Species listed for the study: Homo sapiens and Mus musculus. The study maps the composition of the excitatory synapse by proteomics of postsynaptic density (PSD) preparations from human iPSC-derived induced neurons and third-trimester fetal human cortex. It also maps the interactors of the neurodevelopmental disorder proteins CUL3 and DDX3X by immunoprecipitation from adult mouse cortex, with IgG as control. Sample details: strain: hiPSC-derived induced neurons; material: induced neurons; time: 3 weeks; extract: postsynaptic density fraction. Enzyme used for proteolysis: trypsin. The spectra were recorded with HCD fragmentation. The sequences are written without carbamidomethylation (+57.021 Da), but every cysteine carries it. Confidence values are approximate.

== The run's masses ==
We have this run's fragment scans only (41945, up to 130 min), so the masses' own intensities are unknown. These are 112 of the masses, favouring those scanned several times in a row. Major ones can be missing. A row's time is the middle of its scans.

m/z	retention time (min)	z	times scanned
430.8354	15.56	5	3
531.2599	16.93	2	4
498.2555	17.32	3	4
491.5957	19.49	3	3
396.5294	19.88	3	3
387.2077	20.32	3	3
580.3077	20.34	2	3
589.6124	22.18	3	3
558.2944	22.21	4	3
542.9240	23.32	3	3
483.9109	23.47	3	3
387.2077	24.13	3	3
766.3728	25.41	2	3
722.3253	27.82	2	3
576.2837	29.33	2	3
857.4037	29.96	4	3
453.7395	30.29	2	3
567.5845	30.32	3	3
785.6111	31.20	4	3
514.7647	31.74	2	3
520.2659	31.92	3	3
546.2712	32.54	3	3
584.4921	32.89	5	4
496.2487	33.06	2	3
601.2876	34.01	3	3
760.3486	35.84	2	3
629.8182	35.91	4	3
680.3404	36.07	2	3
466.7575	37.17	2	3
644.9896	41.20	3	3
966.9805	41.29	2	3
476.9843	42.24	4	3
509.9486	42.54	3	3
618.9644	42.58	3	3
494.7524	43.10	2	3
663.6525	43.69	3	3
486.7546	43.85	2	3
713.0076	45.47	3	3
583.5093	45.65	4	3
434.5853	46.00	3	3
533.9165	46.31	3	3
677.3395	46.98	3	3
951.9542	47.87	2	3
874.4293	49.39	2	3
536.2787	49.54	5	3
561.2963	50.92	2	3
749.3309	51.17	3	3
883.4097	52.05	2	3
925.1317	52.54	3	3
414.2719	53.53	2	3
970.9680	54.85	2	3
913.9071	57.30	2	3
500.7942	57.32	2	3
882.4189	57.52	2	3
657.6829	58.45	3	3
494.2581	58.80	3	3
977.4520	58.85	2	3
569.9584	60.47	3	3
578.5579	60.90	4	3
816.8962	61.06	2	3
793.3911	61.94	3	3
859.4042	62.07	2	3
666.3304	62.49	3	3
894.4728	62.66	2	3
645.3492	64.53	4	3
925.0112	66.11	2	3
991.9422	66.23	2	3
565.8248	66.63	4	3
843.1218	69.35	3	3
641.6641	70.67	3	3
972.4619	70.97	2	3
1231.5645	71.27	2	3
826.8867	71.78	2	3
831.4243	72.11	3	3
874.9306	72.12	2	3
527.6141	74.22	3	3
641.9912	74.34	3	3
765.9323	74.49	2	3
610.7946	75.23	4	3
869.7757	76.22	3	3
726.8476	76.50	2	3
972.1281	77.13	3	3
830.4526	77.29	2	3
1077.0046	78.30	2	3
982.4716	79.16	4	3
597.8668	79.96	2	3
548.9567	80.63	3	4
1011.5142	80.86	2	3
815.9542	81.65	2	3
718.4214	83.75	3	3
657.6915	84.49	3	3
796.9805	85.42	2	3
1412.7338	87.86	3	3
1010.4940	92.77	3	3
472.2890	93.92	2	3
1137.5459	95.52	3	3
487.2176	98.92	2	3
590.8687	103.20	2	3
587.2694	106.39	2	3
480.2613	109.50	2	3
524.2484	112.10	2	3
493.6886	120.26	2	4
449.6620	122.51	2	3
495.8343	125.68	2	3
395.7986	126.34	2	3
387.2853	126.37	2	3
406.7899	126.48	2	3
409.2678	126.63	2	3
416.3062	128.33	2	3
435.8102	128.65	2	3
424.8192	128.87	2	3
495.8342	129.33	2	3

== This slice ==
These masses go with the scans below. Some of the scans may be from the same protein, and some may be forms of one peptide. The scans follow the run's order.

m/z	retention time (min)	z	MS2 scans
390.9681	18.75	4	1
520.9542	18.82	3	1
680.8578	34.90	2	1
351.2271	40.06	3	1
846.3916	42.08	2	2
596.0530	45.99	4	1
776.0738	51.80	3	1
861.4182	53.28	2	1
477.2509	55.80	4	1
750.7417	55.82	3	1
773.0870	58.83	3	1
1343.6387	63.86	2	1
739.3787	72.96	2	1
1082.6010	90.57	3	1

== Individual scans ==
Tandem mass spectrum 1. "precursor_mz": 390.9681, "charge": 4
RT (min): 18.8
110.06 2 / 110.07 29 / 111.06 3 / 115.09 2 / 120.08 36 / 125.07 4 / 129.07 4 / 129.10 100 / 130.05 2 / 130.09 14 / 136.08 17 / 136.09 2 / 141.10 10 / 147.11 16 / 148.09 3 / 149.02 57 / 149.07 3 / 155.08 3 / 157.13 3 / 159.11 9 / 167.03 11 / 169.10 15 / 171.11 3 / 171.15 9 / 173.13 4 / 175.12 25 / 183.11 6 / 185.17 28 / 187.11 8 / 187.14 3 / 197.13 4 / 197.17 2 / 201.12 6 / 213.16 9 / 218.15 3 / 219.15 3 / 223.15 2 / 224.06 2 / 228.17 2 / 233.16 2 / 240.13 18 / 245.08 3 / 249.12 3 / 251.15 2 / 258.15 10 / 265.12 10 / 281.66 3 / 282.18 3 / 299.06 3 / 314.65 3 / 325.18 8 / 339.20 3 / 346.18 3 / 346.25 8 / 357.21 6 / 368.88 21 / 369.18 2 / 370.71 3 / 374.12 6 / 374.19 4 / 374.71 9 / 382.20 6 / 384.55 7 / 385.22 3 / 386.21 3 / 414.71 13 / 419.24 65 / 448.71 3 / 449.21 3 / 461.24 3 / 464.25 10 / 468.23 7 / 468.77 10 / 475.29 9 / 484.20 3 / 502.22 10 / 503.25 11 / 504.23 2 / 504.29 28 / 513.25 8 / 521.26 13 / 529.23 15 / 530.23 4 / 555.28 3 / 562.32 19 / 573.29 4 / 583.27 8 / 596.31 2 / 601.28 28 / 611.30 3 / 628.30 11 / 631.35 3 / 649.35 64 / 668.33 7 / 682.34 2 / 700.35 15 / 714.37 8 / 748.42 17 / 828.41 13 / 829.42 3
Interpretation: LVKEDEVVSSEKAK
Estimated confidence: 0.99
Fragment annotation: y(1)-H2O 129.10, y(6) 649.35, a(2) 185.17, y(5) 562.32, y(7) 748.42, y(1) 147.11, y(1)-NH3 130.09, internal KEDE 502.22, y(7) 2+ 374.71, b(2) 213.16, y(4) 475.29, y(3) 346.25, y(6) 2+ 325.18, b(6) 714.37, internal VKE 357.21, internal EDE 374.12, y(2)-NH3 201.12, y(5) 2+ 281.66, y(2) 218.15, y(6)-H2O 631.35, internal VKE-H2O 339.20

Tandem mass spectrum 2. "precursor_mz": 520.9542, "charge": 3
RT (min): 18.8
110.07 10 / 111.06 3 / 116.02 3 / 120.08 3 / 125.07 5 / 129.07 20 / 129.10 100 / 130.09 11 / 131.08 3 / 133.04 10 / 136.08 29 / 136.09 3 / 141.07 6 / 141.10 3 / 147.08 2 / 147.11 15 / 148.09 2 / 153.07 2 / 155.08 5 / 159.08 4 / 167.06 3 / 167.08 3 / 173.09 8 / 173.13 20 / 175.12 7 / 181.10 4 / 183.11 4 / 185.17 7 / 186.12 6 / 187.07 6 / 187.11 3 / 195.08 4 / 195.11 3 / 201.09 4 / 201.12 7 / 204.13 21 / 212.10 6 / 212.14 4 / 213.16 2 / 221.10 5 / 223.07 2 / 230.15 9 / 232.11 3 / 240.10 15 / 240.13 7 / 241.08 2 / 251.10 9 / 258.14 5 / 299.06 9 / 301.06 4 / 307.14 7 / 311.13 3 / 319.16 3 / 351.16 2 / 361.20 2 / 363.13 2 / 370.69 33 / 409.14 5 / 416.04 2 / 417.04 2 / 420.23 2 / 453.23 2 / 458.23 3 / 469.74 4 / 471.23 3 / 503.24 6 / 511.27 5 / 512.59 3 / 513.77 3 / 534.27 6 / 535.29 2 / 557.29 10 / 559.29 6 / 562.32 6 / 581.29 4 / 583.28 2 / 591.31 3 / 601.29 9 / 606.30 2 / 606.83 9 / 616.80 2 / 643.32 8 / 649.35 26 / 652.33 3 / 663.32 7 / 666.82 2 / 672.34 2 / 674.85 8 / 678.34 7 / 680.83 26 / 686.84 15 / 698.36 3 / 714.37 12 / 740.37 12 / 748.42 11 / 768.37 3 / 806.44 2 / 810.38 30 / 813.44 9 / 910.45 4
Same neutral mass as scan 1, at another charge and at about the same time. Recurring here: that scan's b(2), b(6), y(1), y(5), y(6) and y(7).
Interpretation: LVKEDEVVSSEKAK
Estimated confidence: 0.90
Fragment annotation: y(1)-H2O 129.10, y(6) 649.35, y(1) 147.11, b(6) 714.37, y(1)-NH3 130.09, y(7) 748.42, b(7) 813.44, y(12) 2+ 674.85, y(2)-NH3 201.12, a(2) 185.17, y(5) 562.32, b(2) 213.16

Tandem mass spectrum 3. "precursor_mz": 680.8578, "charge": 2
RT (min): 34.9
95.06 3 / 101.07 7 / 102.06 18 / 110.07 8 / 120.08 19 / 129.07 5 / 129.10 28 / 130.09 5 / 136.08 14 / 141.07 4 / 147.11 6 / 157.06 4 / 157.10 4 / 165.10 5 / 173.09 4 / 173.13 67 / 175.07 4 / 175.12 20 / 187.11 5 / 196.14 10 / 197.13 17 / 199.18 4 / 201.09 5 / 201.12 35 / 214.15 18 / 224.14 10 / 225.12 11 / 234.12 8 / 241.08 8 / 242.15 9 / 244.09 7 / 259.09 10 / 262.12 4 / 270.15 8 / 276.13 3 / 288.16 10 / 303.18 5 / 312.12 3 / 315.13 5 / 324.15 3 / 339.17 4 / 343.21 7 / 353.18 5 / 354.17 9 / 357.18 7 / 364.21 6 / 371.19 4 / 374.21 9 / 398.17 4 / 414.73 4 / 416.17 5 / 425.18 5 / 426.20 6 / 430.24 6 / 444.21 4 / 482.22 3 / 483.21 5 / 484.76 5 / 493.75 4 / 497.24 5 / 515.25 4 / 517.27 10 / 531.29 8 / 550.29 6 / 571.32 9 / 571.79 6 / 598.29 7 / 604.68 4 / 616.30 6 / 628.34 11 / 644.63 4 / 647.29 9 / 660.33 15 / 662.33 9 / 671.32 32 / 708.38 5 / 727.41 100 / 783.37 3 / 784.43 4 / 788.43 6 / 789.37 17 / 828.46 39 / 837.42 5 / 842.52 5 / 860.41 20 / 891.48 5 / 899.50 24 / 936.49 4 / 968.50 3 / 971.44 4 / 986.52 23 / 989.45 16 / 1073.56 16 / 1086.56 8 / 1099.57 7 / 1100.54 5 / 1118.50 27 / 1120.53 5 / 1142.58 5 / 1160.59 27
Interpretation: SLSSSATPLSSPAR
Estimated confidence: 0.99
Fragment annotation: y(7) 727.41, a(2) 173.13, y(8) 828.46, b(2) 201.12, y(12) 1160.59, y(9) 899.50, y(10) 986.52, y(1) 175.12, y(11) 1073.56, y(13)-H2O 2+ 628.34, b(3) 288.16, y(5) 517.27, b(3)-H2O 270.15, y(3) 343.21, b(4)-H2O 357.18, y(4) 430.24, y(7) 2+ 364.21, b(7)-H2O 616.30, y(12)-H2O 2+ 571.79, y(10)-H2O 2+ 484.76, y(12)-H2O 1142.58, b(6)-H2O 515.25, internal AT 173.09, y(8) 2+ 414.73, internal SS-H2O 157.06, internal SS 175.07, b(5)-H2O 444.21

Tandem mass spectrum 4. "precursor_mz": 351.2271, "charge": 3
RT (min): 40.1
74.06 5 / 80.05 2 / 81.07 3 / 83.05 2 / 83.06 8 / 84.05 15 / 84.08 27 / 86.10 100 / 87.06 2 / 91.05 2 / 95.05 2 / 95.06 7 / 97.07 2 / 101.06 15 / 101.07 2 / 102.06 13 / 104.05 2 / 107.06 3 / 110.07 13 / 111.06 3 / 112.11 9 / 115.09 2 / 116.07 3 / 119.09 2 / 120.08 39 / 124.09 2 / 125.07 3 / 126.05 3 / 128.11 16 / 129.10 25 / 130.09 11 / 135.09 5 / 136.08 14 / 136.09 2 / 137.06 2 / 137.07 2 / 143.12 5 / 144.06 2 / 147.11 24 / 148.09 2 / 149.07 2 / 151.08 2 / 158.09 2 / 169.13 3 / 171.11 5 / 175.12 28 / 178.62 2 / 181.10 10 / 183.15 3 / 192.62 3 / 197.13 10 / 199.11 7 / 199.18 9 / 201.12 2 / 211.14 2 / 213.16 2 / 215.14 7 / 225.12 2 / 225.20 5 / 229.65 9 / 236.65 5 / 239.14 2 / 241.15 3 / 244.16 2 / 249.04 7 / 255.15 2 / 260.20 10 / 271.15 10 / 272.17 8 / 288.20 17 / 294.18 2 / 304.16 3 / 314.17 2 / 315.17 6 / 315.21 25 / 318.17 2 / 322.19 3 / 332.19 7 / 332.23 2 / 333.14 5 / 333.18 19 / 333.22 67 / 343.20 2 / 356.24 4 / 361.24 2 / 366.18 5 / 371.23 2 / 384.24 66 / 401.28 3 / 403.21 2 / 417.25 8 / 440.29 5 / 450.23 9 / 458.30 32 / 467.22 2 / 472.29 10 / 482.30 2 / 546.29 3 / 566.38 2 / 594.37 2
Interpretation: NRLPLPTIK
Estimated confidence: 0.99
Fragment annotation: imm(L/I) 86.10, b(3) 384.24, y(4) 458.30, imm(K-NH3) 84.08, y(1)-H2O 129.10, y(1) 147.11, y(1)-NH3 130.09, y(2) 260.20, b(2) 271.15, y(4) 2+ 229.65, y(1) 2+ 74.06, y(4)-H2O 440.29, a(3) 356.24, b(4) 2+ 241.15, b(3) 2+ 192.62, y(3) 361.24, a(1) 87.06, b(5) 594.37

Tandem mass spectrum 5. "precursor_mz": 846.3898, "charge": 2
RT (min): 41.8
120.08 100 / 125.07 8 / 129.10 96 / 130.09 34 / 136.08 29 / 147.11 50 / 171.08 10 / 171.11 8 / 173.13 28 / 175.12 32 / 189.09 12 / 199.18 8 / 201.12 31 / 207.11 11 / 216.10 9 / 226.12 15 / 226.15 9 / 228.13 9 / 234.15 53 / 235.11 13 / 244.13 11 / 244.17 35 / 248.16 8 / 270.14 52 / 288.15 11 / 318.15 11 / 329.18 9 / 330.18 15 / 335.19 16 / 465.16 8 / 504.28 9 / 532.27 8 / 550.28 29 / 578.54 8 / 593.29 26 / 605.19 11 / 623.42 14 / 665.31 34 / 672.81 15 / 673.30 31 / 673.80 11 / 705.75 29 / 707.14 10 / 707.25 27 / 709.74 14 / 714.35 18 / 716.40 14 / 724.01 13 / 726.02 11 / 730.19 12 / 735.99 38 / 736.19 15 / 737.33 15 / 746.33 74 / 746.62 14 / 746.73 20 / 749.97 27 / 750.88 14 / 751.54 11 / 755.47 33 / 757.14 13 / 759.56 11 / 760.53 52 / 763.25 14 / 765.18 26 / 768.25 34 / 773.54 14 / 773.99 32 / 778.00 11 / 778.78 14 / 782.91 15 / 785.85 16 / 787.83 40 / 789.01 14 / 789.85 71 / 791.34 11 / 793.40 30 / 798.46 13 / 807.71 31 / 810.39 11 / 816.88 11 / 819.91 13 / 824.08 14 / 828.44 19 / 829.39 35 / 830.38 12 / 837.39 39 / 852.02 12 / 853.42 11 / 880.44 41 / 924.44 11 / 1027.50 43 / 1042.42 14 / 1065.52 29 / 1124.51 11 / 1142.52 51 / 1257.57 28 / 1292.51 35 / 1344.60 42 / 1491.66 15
Interpretation: ISFSDDFSKN(deam)GSATSK
Estimated confidence: 0.99
Fragment annotation: imm(F) 120.08, y(1)-H2O 129.10, y(14) 2+ 746.33, y(15) 2+ 789.85, y(2) 234.15, b(10) 1142.52, y(1) 147.11, y(10) 1027.50, y(13) 1344.60, y(9) 880.44, p-H2O 2+ 837.39, y(7) 665.31, y(1)-NH3 130.09, b(2) 201.12, y(8) 793.40, y(6) 550.28, y(12) 1257.57, a(2) 173.13, y(3) 335.19, b(3)-H2O 330.18, y(13) 2+ 672.81, y(14) 1491.66, y(14)-H2O 2+ 737.33, b(10)-H2O 1124.51, internal GSA 216.10, internal FSDD 465.16, y(6)-H2O 532.27

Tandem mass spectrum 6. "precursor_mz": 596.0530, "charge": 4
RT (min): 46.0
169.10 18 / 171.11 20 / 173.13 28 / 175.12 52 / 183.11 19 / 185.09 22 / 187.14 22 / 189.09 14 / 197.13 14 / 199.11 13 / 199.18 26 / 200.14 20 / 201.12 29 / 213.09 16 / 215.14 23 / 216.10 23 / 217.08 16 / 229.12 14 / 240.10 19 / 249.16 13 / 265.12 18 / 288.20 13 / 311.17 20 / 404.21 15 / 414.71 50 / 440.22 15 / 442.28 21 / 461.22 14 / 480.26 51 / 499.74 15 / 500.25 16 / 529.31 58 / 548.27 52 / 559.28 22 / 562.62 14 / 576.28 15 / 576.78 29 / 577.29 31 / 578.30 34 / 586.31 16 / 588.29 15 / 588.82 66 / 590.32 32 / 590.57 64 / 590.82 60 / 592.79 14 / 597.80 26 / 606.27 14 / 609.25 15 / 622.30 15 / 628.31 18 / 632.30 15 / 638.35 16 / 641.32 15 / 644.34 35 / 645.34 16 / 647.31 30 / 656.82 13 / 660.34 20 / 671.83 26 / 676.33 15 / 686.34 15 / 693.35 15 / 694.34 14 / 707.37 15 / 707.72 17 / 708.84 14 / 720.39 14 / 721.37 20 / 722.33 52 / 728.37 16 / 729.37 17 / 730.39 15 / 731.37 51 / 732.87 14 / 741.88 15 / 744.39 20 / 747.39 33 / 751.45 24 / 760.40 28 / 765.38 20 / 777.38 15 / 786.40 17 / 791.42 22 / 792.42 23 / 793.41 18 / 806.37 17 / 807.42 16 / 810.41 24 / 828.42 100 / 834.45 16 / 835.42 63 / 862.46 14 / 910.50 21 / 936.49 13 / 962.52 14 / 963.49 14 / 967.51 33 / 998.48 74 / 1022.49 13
Interpretation: LGDQHADKAFTIQGAPSDSGPLR
Estimated confidence: 0.99
Fragment annotation: y(8) 828.42, y(5) 529.31, y(1) 175.12, y(7) 731.37, y(8) 2+ 414.71, y(6) 644.34, b(19) 3+ 647.31, y(8)-H2O 810.41, y(4) 442.28, b(2) 171.11, b(14) 2+ 741.88, y(13)-NH3 2+ 641.32, b(6) 622.30, b(15) 2+ 777.38, b(14)-H2O 2+ 732.87, b(11) 2+ 592.79, y(2) 288.20

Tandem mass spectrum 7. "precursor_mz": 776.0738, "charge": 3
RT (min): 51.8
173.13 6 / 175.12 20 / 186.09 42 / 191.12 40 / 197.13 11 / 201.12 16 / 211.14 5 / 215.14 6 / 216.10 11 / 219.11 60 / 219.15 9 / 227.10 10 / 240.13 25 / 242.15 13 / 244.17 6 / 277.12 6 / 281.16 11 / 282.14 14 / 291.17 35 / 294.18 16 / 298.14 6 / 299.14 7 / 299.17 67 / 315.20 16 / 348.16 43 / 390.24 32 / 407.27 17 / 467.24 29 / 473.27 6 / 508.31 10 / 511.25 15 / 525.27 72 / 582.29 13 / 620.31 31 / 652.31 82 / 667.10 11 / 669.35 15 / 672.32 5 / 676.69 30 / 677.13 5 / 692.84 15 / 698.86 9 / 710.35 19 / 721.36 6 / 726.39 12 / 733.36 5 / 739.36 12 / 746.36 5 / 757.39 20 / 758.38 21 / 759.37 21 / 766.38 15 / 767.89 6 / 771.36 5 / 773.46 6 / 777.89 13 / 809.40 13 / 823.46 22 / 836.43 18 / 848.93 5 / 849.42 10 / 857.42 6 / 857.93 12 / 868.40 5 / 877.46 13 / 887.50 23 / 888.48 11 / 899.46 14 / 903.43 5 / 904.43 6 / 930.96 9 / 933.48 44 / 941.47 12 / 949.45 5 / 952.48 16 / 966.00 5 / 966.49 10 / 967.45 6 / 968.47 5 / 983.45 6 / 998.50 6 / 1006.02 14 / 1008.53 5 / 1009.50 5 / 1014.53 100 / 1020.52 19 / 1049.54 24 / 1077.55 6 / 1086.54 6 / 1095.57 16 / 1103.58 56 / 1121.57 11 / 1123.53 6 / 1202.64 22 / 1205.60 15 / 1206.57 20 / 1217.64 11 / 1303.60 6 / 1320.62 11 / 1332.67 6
Interpretation: NALPPVLTTVN(deam)GQSPPEHSAPAK
Estimated confidence: 0.80
Competing matches: NALPPVLTTVNGQ(deam)SPPEHSAPAK (0.20)
Same sequence; the site is what is uncertain.
Fragment annotation (top candidate): y(20) 2+ 1014.53, y(13)-NH3 2+ 652.31, b(3) 299.17, y(9) 933.48, b(2) 186.09, y(9) 2+ 467.24, internal APA 240.13, y(10) 1020.52, y(14) 2+ 710.35, y(8) 836.43, internal LPPV 407.27, y(2)-NH3 201.12, y(3) 315.20, internal PPV 294.18, y(12) 1205.60, y(20)-NH3 2+ 1006.02, b(3)-NH3 282.14, b(3)-H2O 281.16, y(13) 1320.62, y(19) 2+ iso1 966.49, internal PPVLT 508.31, y(5) 473.27, y(7)-H2O 721.36, y(13)-NH3 1303.60, y(19) 2+ 966.00

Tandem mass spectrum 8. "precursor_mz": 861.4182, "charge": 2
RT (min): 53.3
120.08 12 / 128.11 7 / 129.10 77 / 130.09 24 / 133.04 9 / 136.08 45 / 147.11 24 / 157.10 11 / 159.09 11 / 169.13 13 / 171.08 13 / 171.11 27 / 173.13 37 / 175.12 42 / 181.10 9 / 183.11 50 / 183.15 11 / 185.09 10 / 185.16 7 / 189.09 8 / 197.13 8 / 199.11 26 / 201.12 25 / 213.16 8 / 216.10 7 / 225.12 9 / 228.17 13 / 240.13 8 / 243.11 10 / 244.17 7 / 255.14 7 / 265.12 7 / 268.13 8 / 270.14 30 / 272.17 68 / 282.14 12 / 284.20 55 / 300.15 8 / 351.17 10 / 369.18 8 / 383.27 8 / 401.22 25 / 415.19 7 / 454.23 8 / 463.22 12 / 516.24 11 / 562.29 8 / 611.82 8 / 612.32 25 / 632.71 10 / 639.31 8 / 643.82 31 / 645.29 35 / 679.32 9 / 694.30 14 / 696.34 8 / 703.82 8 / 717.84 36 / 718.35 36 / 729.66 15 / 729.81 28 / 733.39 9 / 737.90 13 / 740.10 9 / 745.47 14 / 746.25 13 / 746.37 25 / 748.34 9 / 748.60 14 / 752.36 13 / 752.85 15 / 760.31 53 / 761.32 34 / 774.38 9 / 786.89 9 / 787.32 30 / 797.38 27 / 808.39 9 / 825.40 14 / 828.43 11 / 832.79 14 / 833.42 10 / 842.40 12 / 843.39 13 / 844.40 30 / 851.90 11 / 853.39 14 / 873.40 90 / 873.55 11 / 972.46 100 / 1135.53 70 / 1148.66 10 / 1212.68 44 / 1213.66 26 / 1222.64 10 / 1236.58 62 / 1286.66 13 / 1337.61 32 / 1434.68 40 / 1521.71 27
Interpretation: VTSPTTYVLDEDEPR
Estimated confidence: 0.99
Fragment annotation: y(8) 972.46, y(7) 873.40, y(9) 1135.53, y(2) 272.17, y(10) 1236.58, y(6) 760.31, b(2)-H2O 183.11, imm(Y) 136.08, y(1) 175.12, y(12) 1434.68, a(2) 173.13, y(12) 2+ iso1 718.35, y(12) 2+ 717.84, y(5) 645.29, y(11) 1337.61, b(3)-H2O 270.14, internal PT-CO 171.11, y(13) 1521.71, internal PT 199.11, y(3) 401.22, b(2) 201.12, y(13)-NH3 2+ 752.85, y(13)-H2O 2+ 752.36, internal TS-H2O 171.08, internal PTTY 463.22, internal SP-CO 157.10, y(4) 516.24, internal SP 185.09, internal PT-H2O 181.10, internal TS 189.09, internal VL 213.16, internal PTTYV 562.29, internal TY 265.12, internal VL-CO 185.16, y(2)-NH3 255.14

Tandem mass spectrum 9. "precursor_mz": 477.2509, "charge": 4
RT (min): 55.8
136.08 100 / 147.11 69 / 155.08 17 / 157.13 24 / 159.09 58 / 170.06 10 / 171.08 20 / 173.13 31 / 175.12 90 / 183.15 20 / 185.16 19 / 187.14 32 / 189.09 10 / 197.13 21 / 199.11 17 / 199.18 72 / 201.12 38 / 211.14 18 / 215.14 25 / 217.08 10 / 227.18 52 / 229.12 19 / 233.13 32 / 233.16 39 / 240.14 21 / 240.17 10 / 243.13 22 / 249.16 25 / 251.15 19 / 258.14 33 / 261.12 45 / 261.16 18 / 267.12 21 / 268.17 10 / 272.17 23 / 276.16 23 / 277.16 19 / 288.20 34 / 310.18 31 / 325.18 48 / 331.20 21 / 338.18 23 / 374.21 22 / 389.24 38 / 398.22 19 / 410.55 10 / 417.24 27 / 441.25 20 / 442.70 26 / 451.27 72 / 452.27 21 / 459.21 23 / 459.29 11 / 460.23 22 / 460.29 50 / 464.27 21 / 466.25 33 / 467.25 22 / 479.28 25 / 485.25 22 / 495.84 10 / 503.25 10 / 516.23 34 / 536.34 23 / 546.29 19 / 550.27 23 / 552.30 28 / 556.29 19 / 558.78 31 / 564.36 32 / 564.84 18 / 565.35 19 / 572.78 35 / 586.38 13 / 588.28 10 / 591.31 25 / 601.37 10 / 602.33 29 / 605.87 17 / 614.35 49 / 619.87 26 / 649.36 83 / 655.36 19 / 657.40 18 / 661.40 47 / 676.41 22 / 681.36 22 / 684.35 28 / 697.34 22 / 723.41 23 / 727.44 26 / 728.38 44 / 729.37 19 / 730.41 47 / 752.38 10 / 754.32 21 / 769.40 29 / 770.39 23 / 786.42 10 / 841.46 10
Interpretation: FLHCTEKDLIPYLEK
Estimated confidence: 0.99
Fragment annotation: imm(Y) 136.08, y(5) 649.36, y(1) 147.11, y(5) 2+ 325.18, a(2) 233.16, y(3) 389.24, b(9) 2+ 572.78, b(8) 2+ 516.23, y(2)-H2O 258.14, y(4) 552.30, y(2) 276.16, internal IPY 374.21, b(3) 398.22, b(2) 261.16, internal PYLE 503.25

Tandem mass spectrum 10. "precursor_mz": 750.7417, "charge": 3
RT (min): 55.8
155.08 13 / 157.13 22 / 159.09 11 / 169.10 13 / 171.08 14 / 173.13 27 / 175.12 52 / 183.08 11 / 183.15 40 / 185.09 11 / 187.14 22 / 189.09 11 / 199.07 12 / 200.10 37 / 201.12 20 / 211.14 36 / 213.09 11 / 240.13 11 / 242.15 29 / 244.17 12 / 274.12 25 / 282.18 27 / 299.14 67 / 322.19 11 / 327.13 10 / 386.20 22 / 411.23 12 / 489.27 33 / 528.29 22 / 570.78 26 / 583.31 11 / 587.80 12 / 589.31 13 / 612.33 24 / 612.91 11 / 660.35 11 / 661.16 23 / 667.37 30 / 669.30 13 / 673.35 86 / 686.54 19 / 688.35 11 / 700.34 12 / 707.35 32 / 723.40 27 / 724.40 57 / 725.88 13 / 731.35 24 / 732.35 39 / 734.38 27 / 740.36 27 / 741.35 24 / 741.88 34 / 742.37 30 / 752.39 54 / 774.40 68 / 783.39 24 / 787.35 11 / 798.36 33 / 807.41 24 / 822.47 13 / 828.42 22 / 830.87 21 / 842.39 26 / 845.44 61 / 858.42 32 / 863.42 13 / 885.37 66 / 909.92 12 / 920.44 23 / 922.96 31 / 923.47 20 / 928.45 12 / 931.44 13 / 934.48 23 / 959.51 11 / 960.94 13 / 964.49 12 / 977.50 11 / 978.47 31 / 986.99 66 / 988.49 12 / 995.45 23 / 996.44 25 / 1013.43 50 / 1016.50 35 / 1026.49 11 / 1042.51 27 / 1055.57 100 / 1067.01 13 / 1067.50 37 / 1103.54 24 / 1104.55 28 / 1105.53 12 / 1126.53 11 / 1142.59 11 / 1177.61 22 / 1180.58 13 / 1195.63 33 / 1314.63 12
Interpretation: KDAAPALGPLSSSPLATPSPSGTK
Estimated confidence: 0.90
Fragment annotation: y(11) 1055.57, y(7) 673.35, y(8) 774.40, y(9) 845.44, b(8) 724.40, y(5) 489.27, b(13) 1195.63, b(7) 667.37, internal ALG 242.15, internal PAL 282.18, y(9)-NH3 828.42, y(11) 2+ 528.29, b(13)-H2O 1177.61, b(4) 386.20, b(13)-H2O 2+ 589.31, b(9) 2+ 411.23, internal AAP 240.13, b(4)-NH3 2+ 185.09, y(12) 1142.59, y(21)-H2O 2+ 959.51

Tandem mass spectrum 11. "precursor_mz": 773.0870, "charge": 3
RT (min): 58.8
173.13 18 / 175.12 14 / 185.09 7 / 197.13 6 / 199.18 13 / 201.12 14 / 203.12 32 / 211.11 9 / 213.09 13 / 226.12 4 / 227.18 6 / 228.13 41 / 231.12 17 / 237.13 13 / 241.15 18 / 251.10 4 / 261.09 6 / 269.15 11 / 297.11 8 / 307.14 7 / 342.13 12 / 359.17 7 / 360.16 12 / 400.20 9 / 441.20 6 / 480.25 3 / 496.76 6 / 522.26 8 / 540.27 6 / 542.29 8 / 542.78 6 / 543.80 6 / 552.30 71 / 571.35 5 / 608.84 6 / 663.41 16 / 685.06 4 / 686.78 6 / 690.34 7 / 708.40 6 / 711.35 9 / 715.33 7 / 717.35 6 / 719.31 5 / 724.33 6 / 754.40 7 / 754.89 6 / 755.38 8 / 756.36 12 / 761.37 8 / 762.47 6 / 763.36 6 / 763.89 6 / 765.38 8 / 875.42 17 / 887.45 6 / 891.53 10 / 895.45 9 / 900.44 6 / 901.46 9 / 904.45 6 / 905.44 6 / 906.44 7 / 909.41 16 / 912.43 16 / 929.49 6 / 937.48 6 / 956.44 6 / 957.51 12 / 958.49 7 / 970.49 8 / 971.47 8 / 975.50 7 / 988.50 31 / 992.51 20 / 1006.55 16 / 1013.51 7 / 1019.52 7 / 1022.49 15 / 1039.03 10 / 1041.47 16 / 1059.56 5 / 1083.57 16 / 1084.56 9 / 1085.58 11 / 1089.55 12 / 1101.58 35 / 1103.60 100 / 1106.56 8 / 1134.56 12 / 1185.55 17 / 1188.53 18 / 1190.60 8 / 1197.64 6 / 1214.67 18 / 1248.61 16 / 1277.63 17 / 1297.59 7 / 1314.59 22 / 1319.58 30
Interpretation: LSLDNTKDTLLPDEVSTLSKK
Estimated confidence: 0.90
Fragment annotation: y(10) 1103.60, y(10) 2+ 552.30, b(10) 1101.58, b(9) 988.50, a(2) 173.13, b(11) 1214.67, y(9) 1006.55, y(6) 663.41, b(10)-H2O 1083.57, b(2) 201.12, internal PDE 342.13, y(10)-H2O 1085.58, y(8) 891.53, b(10)-NH3 1084.56, b(10)-H2O 2+ 542.29, b(9)-NH3 971.47, b(9)-H2O 970.49, b(19)-NH3 2+ 1013.51, b(7)-H2O 754.40, y(7) 762.47, internal PDEV 441.20, y(11) 2+ 608.84, b(11)-NH3 1197.64, b(10)-NH3 2+ 542.78, y(10)-NH3 2+ 543.80, b(8) 887.45

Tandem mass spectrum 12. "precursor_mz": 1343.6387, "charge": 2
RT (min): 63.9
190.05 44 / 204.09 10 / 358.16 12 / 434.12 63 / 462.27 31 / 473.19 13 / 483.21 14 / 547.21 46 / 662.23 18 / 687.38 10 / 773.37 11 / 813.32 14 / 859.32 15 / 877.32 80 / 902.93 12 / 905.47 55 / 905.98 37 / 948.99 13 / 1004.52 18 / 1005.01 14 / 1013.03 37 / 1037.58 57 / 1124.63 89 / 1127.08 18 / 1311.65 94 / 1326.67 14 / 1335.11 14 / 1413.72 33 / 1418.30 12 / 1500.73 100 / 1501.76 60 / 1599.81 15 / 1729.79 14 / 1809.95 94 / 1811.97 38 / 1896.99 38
Interpretation: (ac)-M(ox)EDLDQSPLVSSSDSPPRPQPAFK
Estimated confidence: 0.99
Fragment annotation: y(14) 1500.73, y(17) 1809.95, y(10) 1124.63, b(7) 877.32, b(3) 434.12, y(9) 1037.58, y(17) 2+ 905.47, b(4) 547.21, b(1) 190.05, y(18) 1896.99, y(19) 2+ 1013.03, y(13) 1413.72, y(4) 462.27, y(19)-NH3 2+ 1004.52, b(5) 662.23, y(21) 2+ 1127.08, b(7)-H2O 859.32, y(15) 1599.81, b(4)-CH4SO 483.21, y(12) 1326.67, p-NH3 2+ 1335.11, y(18) 2+ 948.99, internal EDL 358.16, y(6) 687.38

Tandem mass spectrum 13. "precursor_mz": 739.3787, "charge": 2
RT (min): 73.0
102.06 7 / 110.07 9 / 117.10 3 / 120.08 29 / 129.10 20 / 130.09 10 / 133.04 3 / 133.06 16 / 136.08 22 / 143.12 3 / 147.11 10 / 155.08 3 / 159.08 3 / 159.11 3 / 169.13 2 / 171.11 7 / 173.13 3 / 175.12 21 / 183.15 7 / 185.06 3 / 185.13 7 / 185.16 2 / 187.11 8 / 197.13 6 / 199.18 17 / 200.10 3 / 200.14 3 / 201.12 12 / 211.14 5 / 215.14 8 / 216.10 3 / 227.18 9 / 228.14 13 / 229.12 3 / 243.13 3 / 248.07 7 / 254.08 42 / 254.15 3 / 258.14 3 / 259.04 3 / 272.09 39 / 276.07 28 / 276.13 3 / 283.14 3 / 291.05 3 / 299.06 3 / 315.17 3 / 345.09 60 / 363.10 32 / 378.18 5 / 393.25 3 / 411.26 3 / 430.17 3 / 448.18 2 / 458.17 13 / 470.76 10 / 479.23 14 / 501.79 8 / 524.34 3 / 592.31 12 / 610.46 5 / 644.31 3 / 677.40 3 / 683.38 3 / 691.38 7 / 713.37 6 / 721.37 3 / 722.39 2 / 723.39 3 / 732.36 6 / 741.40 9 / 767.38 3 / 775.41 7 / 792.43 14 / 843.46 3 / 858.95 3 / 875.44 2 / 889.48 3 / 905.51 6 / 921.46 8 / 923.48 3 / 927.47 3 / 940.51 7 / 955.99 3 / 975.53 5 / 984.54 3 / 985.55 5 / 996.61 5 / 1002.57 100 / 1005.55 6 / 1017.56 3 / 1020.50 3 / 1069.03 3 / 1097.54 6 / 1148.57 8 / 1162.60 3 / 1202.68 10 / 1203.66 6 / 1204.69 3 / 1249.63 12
Interpretation: DCSLPLTVLTCAK
Estimated confidence: 0.90
Fragment annotation: y(9) 1002.57, b(3)-H2O 345.09, b(3) 363.10, b(2) 276.07, y(1)-H2O 129.10, y(7) 792.43, y(4) 479.23, b(4)-H2O 458.17, y(5) 592.31, y(2)-NH3 201.12, y(1)-NH3 130.09, y(1) 147.11, y(11) 1202.68, internal LT 215.14, y(9) 2+ 501.79, internal LP-CO 183.15, y(6) 691.38, a(2) 248.07, internal LT-H2O 197.13, y(8) 905.51, y(3) 378.18, internal LP 211.14, y(2)-H2O 200.14, internal SLPL 411.26, internal PLTVL 524.34, imm(C(cam)) 133.04

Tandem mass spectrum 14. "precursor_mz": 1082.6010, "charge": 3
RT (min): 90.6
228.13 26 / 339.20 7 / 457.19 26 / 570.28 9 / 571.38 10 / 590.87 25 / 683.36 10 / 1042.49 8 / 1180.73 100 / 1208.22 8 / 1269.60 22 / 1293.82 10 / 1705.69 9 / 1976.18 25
Interpretation: INISEDCPQLVPTEEILIPVGEVKPITLK selected as M+1
Estimated confidence: 0.60
Fragment annotation: y(11) 1180.73, internal PTEE 457.19, b(2) 228.13, y(11) 2+ 590.87, y(18) 1976.18, b(11) 1269.60, y(5) 571.38, y(12) 1293.82, internal PTEEIL 683.36, internal PTEEI 570.28, internal PQL 339.20

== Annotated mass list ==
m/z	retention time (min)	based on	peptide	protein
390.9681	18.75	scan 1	LVKEDEVVSSEKAK	RTN4
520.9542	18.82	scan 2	LVKEDEVVSSEKAK	RTN4
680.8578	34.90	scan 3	SLSSSATPLSSPAR	PRR36
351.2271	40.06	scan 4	NRLPLPTIK	AGTPBP1
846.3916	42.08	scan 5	ISFSDDFSKN(deam)GSATSK	RTN4
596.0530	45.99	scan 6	LGDQHADKAFTIQGAPSDSGPLR	AMPH
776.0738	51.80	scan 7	NALPPVLTTVN(deam)GQSPPEHSAPAK (site uncertain)	LARP1
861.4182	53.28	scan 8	VTSPTTYVLDEDEPR	AGTPBP1
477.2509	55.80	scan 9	FLHCTEKDLIPYLEK	SNRNP200
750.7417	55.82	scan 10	KDAAPALGPLSSSPLATPSPSGTK	PRR36
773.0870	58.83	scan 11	LSLDNTKDTLLPDEVSTLSKK	RTN4
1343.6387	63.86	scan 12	(ac)-M(ox)EDLDQSPLVSSSDSPPRPQPAFK	RTN4
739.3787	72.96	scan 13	DCSLPLTVLTCAK	AGTPBP1
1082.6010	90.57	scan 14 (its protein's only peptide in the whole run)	INISEDCPQLVPTEEILIPVGEVKPITLK selected as M+1 (uncertain)	PLXNA2, if the peptide is right (rests on one peptide)

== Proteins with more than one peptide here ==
- Scans 1, 2, 5, 11 and 12: 4 peptides of Reticulon-4 (RTN4, Q9NQC3). These scans cover residues 1-24, 353-366, 805-825 and 932-947 of its 1192 residues.
- Scans 3 and 10: 2 peptides of Proline-rich protein 36 (PRR36, Q9H6K5). These scans cover residues 241-254 and 290-313 of its 1346 residues.
- Scans 4, 8 and 13: 3 peptides of Cytosolic carboxypeptidase 1 (AGTPBP1, Q9UPW5). These scans cover residues 329-337, 557-569 and 1166-1180 of its 1226 residues.